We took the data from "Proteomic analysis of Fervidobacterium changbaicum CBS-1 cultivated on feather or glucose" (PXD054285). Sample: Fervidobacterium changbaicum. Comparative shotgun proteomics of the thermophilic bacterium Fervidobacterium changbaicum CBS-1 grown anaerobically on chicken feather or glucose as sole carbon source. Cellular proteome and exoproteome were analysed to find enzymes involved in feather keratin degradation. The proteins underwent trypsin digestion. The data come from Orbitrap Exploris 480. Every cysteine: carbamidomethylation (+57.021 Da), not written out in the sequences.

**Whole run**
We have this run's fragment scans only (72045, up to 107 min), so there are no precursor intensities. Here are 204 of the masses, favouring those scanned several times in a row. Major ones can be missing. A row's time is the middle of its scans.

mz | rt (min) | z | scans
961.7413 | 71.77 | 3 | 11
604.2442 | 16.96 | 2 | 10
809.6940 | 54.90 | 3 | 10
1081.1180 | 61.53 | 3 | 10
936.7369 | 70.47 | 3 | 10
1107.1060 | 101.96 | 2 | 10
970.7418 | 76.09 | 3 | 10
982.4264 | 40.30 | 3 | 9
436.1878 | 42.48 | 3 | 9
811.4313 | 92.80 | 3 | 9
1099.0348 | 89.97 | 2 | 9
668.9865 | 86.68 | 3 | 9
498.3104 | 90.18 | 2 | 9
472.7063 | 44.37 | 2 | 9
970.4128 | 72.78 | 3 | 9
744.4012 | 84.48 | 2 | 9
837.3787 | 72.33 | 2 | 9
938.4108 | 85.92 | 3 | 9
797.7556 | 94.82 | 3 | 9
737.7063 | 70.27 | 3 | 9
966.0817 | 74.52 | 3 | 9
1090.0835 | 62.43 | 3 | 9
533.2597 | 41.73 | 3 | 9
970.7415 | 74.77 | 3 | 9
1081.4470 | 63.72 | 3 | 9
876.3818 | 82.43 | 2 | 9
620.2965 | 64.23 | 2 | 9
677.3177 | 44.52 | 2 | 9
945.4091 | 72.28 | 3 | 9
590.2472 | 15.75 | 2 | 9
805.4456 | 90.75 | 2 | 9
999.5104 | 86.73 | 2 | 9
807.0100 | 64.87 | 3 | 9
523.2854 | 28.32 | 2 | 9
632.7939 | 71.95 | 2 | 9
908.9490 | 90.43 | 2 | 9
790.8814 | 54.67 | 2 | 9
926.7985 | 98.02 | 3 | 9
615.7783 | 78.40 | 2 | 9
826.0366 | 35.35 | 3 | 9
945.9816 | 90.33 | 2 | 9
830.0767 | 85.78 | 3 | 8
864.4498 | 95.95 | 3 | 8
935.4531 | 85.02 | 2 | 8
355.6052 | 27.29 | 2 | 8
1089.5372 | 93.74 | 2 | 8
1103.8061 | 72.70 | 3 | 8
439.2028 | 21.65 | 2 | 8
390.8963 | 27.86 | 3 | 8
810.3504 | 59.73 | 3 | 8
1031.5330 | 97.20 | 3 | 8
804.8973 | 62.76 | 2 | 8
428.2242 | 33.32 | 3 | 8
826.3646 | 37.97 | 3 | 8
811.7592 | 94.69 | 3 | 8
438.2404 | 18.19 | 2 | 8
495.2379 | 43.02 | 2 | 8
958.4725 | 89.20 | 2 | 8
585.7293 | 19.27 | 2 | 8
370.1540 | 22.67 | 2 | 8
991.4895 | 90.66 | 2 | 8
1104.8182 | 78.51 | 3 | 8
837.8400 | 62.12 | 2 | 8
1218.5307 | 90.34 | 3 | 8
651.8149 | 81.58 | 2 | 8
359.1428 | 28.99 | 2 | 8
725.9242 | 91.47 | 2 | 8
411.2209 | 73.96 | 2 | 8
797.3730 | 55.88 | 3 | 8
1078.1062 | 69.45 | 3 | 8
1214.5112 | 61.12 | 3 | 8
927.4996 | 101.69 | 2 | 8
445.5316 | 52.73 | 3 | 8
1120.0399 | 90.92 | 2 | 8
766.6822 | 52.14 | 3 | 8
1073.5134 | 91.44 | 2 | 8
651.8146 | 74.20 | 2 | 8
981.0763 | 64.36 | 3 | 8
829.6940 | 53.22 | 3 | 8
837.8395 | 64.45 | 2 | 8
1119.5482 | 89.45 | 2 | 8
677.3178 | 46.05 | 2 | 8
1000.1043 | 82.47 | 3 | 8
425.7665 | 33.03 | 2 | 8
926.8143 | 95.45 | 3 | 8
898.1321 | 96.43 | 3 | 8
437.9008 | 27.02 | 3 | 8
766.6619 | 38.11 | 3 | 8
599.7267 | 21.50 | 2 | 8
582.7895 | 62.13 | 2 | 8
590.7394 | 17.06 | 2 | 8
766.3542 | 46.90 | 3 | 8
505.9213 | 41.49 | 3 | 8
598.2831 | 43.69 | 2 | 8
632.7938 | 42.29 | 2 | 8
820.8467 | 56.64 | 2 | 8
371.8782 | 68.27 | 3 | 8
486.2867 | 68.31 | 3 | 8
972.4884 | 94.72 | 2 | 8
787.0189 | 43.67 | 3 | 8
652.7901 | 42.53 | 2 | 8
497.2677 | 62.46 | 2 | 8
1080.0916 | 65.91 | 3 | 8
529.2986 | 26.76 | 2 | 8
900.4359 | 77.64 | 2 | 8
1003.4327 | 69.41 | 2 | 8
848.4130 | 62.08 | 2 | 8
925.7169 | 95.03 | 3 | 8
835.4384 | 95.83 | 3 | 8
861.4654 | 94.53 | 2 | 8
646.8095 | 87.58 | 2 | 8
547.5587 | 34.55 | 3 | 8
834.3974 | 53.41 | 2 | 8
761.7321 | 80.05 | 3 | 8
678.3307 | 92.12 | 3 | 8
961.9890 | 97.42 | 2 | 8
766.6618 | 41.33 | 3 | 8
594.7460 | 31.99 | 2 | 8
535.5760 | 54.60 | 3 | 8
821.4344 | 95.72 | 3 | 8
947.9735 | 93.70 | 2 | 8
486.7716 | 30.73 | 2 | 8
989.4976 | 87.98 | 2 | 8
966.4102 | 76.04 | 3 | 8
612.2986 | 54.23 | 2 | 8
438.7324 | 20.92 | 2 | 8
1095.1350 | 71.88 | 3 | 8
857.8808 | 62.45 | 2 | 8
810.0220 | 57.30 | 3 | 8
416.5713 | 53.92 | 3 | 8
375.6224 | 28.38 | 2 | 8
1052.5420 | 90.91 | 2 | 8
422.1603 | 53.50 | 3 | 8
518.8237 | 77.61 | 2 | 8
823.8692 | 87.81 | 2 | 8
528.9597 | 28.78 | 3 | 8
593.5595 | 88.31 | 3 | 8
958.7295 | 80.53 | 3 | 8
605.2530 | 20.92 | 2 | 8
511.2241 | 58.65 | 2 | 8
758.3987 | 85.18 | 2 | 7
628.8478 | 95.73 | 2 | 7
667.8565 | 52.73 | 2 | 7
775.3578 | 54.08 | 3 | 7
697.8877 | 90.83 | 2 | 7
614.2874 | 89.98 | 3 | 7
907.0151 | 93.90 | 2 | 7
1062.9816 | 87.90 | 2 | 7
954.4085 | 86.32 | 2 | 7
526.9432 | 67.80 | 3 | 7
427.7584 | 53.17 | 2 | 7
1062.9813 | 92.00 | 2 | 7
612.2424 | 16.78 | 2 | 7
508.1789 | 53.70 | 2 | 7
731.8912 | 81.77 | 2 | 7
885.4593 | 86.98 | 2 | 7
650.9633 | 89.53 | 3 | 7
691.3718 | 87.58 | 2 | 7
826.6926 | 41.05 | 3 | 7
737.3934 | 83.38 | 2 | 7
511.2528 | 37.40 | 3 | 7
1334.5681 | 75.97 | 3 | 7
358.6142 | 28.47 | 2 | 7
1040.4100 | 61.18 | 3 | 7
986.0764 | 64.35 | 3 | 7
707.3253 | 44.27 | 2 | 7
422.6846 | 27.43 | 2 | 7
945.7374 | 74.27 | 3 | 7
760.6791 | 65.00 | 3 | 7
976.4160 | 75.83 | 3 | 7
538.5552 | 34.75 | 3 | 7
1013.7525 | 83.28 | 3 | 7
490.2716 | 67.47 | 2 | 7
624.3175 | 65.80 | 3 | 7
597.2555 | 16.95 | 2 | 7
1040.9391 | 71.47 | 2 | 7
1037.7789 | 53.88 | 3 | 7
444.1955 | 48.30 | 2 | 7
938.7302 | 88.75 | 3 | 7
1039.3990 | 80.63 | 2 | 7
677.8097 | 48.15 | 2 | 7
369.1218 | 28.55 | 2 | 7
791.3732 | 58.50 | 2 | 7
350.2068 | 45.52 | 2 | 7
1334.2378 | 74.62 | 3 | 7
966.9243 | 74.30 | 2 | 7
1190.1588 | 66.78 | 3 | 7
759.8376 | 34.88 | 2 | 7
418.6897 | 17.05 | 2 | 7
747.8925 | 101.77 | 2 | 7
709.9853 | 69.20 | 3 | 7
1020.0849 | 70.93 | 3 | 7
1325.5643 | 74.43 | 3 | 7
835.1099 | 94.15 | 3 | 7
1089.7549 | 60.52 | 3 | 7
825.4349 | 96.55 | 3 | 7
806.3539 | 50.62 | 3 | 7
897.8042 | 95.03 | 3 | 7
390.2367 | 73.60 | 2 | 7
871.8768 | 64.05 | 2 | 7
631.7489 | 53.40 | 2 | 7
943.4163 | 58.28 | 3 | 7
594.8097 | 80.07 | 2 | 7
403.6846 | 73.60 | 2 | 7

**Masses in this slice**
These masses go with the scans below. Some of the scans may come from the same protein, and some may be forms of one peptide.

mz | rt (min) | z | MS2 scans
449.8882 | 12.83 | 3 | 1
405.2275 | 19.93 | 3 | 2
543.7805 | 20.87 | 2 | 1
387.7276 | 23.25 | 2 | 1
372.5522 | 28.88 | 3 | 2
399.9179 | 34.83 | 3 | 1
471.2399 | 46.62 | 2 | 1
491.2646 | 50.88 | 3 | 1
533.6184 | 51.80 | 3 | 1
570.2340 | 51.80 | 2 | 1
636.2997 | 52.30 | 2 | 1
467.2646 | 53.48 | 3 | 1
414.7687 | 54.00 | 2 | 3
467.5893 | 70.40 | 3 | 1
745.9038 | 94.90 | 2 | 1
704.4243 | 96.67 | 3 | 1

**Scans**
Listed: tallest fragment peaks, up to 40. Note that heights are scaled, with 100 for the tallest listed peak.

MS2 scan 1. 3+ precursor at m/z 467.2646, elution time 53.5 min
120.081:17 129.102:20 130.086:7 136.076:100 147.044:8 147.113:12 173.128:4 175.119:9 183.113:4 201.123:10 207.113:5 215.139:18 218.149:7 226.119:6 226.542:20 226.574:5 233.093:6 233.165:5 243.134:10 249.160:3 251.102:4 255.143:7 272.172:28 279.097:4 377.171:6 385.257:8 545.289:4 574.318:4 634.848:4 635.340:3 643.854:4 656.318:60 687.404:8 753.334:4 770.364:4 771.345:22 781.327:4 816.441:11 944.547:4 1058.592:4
Leading candidate: IEVNKELENLAK, confident, 99%
Labelled peaks: y1-H2O at 129.102, y1-NH3 at 130.086, y1 at 147.113, y2-NH3 at 201.123, a2 at 215.139, y2 at 218.149, b2 at 243.134, y5 at 574.318, y11-H2O^2 at 634.848, y11-NH3^2 at 635.340, y11^2 at 643.854, y6 at 687.404, y7 at 816.441, y8 at 944.547, y9 at 1058.592

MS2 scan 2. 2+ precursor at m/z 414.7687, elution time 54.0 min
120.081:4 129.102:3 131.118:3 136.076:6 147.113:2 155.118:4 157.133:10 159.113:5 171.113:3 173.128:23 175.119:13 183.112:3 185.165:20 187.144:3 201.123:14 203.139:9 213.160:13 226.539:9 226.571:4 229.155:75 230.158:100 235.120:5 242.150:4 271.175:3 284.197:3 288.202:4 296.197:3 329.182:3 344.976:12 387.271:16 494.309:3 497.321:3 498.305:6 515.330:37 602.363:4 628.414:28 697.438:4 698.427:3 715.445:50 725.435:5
Leading candidate: LSIQVIR, confident, 99%
Labelled peaks: a2 at 173.128, y1 at 175.119, b2-H2O at 183.112, b2 at 201.123, y2-NH3 at 271.175, y2 at 288.202, b3-H2O at 296.197, internal SIQ at 329.182, y3 at 387.271, y4-H2O at 497.321, y4-NH3 at 498.305, y4 at 515.330, y5 at 628.414, y6-H2O at 697.438, y6 at 715.445

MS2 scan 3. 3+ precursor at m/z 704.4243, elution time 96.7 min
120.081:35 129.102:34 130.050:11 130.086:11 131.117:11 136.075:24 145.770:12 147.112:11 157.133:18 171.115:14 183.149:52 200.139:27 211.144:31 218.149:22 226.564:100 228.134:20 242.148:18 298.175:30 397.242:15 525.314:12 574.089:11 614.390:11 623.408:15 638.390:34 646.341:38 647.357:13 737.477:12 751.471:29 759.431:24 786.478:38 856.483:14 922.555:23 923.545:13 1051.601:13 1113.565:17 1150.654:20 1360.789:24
Leading candidate: IPSLVLQPIVENAVIHGIAK, confident, 99%
Labelled peaks: y1-H2O at 129.102, y1-NH3 at 130.086, y1 at 147.112, a2 at 183.149, y2-H2O at 200.139, b2 at 211.144, y2 at 218.149, internal GIA at 242.148, b3 at 298.175, internal PSLV at 397.242, y5 at 525.314, b6 at 623.408, y6 at 638.390, y7 at 737.477, b7 at 751.471, y9 at 922.555, y10 at 1051.601, y11 at 1150.654, y13 at 1360.789

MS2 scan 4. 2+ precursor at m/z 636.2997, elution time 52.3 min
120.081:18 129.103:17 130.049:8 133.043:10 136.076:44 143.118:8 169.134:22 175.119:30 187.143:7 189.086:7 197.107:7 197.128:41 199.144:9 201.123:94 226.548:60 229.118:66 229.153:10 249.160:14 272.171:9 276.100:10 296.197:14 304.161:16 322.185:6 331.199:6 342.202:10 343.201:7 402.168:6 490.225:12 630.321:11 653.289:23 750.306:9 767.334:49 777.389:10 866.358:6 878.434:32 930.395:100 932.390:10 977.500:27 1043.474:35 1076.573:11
Leading candidate: DIIYNYGEER, confident, 99%
Labelled peaks: immonium Y at 136.076, y1 at 175.119, a2 at 201.123, b2 at 229.118, y2 at 304.161, b3 at 342.202, y4 at 490.225, y5 at 653.289, y6-NH3 at 750.306, y6 at 767.334, y7 at 930.395, y8 at 1043.474

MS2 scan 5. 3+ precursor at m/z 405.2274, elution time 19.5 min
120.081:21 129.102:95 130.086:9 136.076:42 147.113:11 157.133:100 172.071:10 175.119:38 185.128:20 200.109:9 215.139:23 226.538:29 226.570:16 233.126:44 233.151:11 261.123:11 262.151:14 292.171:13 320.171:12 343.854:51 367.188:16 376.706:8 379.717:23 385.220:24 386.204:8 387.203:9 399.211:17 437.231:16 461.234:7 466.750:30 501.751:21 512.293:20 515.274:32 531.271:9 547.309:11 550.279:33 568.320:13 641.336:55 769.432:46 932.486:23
Leading candidate: ALPYKEIHSR, confident, 99%
Labelled peaks: immonium Y at 136.076, a2 at 157.133, y1 at 175.119, b2 at 185.128, y3^2 at 200.109, internal PY-CO at 233.126, internal PY at 261.123, y2 at 262.151, y8^3 at 343.854, y6-NH3^2 at 376.706, y6^2 at 385.220, y3 at 399.211, y7^2 at 466.750, y4 at 512.293, y8^2 at 515.274, y5 at 641.336, y6 at 769.432, y7 at 932.486

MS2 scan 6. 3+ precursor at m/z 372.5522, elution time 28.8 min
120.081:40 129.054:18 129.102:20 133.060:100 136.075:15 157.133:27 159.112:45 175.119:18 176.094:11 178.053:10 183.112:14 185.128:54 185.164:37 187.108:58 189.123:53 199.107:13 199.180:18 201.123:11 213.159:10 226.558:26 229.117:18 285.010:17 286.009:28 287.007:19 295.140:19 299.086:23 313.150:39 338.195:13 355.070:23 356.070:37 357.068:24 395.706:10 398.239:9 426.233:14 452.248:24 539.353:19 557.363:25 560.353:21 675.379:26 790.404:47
Leading candidate: VLLDDGTVKR, confident, 99%
Labelled peaks: y1 at 175.119, a2 at 185.164, b2 at 213.159, y6^2 at 338.195, y7^2 at 395.706, y8^2 at 452.248, y5 at 560.353, y6 at 675.379, y7 at 790.404

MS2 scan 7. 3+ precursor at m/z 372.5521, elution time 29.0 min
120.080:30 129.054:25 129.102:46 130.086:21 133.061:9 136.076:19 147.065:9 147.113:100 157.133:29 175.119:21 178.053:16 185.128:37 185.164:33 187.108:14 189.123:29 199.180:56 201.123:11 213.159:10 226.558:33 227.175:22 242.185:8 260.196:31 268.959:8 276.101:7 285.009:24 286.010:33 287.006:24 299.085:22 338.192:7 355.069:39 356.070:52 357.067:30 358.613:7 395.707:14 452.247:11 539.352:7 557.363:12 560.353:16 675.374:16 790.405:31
The same precursor as scan 6 and at about the same time. Shared peaks include that scan's b2, y1, y5, y6, y6^2, y7, y7^2 and y8^2.
Leading candidate: VLLDDGTVKR, confident, 99%
Labelled peaks: y1 at 175.119, a2 at 185.164, b2 at 213.159, y6^2 at 338.192, y7^2 at 395.707, y8^2 at 452.247, y5 at 560.353, y6 at 675.374, y7 at 790.405

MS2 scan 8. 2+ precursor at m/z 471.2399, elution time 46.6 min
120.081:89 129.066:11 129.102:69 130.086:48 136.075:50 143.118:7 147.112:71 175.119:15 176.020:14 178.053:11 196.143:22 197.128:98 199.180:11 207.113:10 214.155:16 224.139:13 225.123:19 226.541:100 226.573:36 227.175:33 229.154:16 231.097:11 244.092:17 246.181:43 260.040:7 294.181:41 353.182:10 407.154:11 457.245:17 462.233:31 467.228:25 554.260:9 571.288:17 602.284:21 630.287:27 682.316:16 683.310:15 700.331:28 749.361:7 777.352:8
Leading candidate: QLENYFK, confident, 99%
Labelled peaks: immonium F at 120.081, y1-H2O at 129.102, y1-NH3 at 130.086, immonium Y at 136.075, y1 at 147.112, a2 at 214.155, b2-H2O at 224.139, b2-NH3 at 225.123, internal EN at 244.092, y2 at 294.181, b3-H2O at 353.182, internal ENY at 407.154, y3 at 457.245, p-H2O^2 at 462.233, b4-H2O at 467.228, y4-NH3 at 554.260, y4 at 571.288, b5-H2O at 630.287, y5-H2O at 682.316, y5-NH3 at 683.310, y5 at 700.331, b6-H2O at 777.352

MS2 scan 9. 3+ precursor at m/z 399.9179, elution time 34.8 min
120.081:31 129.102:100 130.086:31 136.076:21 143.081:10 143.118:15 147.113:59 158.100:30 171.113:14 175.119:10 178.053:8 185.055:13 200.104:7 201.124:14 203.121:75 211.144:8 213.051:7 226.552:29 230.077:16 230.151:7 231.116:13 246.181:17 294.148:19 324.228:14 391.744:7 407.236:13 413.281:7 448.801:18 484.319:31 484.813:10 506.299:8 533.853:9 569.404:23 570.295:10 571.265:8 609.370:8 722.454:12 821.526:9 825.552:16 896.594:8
Leading candidate: MVAAGAKPILVK, leaning, 75%
Labelled peaks: y1-H2O at 129.102, y1-NH3 at 130.086, internal AA at 143.081, internal VA-CO at 143.118, y1 at 147.113, internal VA at 171.113, internal AAG at 200.104, a2 at 203.121, internal PI at 211.144, b2 at 231.116, y2 at 246.181, internal PIL at 324.228, y8^2 at 413.281, y9^2 at 448.801, y10^2 at 484.319, y11^2 at 533.853, y5 at 569.404, y8 at 825.552, y9 at 896.594

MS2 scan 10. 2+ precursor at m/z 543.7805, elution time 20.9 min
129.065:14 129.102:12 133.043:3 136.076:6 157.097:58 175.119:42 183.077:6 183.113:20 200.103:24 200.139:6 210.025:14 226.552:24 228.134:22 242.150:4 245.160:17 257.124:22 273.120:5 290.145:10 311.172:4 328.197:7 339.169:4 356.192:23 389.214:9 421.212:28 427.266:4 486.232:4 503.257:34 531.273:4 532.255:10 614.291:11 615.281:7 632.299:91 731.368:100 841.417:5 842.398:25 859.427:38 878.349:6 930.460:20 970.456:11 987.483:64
Leading candidate: VGAQVENVDR, confident, 99%
Labelled peaks: internal GA at 129.065, a2 at 129.102, b2 at 157.097, y1 at 175.119, internal AQ at 200.103, a3 at 200.139, b3 at 228.134, internal GAQ at 257.124, y2-NH3 at 273.120, y2 at 290.145, a4 at 328.197, b4-NH3 at 339.169, b4 at 356.192, y3 at 389.214, y7-H2O^2 at 421.212, y4-NH3 at 486.232, y4 at 503.257, y5-H2O at 614.291, y5 at 632.299, y6 at 731.368, y7-H2O at 841.417, y7-NH3 at 842.398, y7 at 859.427, y8 at 930.460, y9-NH3 at 970.456, y9 at 987.483

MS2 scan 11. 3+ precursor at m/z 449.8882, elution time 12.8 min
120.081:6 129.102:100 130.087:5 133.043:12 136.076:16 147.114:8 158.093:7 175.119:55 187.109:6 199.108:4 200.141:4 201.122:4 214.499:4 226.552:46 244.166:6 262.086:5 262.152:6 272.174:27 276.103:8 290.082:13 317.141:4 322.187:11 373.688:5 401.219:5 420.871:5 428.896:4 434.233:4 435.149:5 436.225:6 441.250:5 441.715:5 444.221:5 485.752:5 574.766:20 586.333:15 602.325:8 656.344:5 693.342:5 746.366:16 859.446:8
Leading candidate: AKCEICGKEPR, confident, 98%
Labelled peaks: immonium C(cam) at 133.043, y1-NH3 at 158.093, y1 at 175.119, b2 at 200.141, y2 at 272.174, y6^2 at 373.688, y3 at 401.219, p-NH3^3 at 444.221, y8-H2O^2 at 485.752, y9^2 at 574.766, y5 at 586.333, y6 at 746.366, y7 at 859.446

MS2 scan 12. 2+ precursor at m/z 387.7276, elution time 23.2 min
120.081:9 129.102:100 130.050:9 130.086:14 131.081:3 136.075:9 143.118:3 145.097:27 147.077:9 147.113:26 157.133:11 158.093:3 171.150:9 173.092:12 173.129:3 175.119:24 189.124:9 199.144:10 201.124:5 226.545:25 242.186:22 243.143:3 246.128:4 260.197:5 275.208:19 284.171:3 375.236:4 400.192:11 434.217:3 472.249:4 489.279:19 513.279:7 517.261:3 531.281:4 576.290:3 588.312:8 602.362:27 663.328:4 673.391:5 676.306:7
Leading candidate: TAINSLR, tentative, 45%; else TAINSIR, tentative, 45%
These differ only by I and L, which have the same mass.
Labelled peaks for the first candidate: a2 at 145.097, y1-NH3 at 158.093, b2 at 173.092, y1 at 175.119, y3 at 375.236, y4-NH3 at 472.249, y4 at 489.279, y5 at 602.362

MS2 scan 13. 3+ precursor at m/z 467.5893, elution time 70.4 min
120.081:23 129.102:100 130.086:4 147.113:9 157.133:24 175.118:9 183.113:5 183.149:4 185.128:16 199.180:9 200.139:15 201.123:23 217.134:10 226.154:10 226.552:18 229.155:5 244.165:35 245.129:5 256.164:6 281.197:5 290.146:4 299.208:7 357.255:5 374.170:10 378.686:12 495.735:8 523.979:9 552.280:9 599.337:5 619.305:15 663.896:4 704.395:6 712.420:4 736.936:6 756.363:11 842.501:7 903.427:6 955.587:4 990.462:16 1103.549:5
Leading candidate: LAIISFHSLEDR, confident, 99%
Labelled peaks: immonium F at 120.081, a2 at 157.133, y1 at 175.118, b2 at 185.128, y2 at 290.146, y6^2 at 378.686, y8^2 at 495.735, y9^2 at 552.280, y5 at 619.305, y6 at 756.363, y7 at 903.427, y8 at 990.462, y9 at 1103.549

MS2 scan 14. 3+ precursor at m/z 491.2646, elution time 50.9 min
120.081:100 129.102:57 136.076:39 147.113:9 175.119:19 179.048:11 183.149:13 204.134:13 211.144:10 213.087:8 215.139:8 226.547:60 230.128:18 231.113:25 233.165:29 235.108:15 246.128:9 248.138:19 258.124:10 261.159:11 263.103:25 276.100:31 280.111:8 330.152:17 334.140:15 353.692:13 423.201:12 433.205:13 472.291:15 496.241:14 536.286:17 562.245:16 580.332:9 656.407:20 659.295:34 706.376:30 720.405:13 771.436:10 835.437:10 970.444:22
Leading candidate: FIIKPDVPEEER, confident, 99%
Labelled peaks: immonium F at 120.081, y1 at 175.119, a2 at 233.165, b2 at 261.159, y5^2 at 330.152, y3 at 433.205, y4 at 562.245, y5 at 659.295, y8 at 970.444

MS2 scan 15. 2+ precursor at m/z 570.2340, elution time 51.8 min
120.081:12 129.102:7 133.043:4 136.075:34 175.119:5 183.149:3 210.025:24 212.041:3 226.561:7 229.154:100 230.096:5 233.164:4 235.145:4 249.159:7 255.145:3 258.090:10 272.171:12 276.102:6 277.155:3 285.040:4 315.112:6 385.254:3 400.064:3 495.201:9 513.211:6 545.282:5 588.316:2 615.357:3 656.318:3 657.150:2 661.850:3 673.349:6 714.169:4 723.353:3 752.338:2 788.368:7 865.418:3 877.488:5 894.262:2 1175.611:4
Leading candidate: unknown

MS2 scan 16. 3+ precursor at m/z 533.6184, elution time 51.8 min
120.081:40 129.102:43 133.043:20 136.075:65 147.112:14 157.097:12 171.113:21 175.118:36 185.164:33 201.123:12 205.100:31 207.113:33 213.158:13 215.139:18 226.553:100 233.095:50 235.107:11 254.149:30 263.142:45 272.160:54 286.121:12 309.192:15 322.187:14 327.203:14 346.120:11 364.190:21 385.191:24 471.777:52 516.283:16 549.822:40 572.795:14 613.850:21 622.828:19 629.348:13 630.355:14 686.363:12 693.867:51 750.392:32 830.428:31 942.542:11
Leading candidate: VGAQVENVDRWGIR, fairly confident, 85%
Labelled peaks: a2 at 129.102, b2 at 157.097, y1 at 175.118, y9^2 at 572.795, y11^2 at 686.363, y13^2 at 750.392

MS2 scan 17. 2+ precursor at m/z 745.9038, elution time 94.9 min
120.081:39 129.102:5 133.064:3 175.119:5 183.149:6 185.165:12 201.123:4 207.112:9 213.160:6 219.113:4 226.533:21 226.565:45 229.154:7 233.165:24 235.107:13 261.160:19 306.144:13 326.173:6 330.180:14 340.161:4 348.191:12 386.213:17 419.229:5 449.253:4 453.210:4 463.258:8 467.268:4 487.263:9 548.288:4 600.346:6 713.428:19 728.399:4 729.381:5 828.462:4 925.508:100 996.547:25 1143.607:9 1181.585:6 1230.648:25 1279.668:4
Leading candidate: FLSFAPDLLTPGGR, confident, 99%
Labelled peaks: immonium F at 120.081, y1 at 175.119, internal LS at 201.123, internal SF-CO at 207.112, internal FA at 219.113, a2 at 233.165, internal SF at 235.107, b2 at 261.160, internal SFA at 306.144, internal PDL at 326.173, b3-H2O at 330.180, b3 at 348.191, y4 at 386.213, internal LSFA at 419.229, y9^2 at 463.258, y5 at 487.263, b5-H2O at 548.288, y6 at 600.346, y7 at 713.428, y8 at 828.462, y9 at 925.508, y10 at 996.547, y11 at 1143.607, y12 at 1230.648

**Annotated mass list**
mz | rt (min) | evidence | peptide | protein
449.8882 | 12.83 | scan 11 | AKCEICGKEPR | rpmB
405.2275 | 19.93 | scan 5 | ALPYKEIHSR | rsmH
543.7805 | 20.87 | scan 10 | VGAQVENVDR | rpsF
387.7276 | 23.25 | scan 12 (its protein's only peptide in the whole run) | TAINSLR (I or L uncertain) | MFS transporter (A0ABX5QRH9) (rests on one peptide)
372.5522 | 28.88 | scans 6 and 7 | VLLDDGTVKR | rpmB
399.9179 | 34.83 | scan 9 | MVAAGAKPILVK (uncertain) | -
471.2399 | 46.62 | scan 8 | QLENYFK | rpsF
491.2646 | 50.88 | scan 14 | FIIKPDVPEEER | rpsF
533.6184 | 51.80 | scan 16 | VGAQVENVDRWGIR | rpsF
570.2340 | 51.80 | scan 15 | not assigned | -
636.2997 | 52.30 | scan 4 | DIIYNYGEER | rsmH
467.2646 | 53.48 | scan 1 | IEVNKELENLAK | rsmH
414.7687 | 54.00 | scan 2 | LSIQVIR | Histidine kinase (A0ABX5QSJ3)
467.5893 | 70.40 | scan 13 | LAIISFHSLEDR | rsmH
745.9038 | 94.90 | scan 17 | FLSFAPDLLTPGGR | rsmH
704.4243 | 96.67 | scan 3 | IPSLVLQPIVENAVIHGIAK | Histidine kinase (A0ABX5QSJ3)

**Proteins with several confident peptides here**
- Scans 1, 4, 5, 13 and 17: 5 peptides of Ribosomal RNA small subunit methyltransferase H (rsmH, A0ABX5QT12). These scans cover residues 154-163, 191-200 and 214-251 of its 294 residues.
- Scans 2 and 3: 2 peptides of Histidine kinase (CBS1_06895, A0ABX5QSJ3). These scans cover residues 145-151 and 238-257 of its 330 residues.
- Scans 6, 7 and 11: 2 peptides of Large ribosomal subunit protein bL28 (rpmB, A0ABX5QR52). These scans cover residues 2-12 and 37-46 of its 73 residues.
- Scans 8, 10, 14 and 16: 4 peptides of Small ribosomal subunit protein bS6 (rpsF, A0ABX5QTX1). These scans cover residues 8-19, 34-47 and 75-81 of its 128 residues.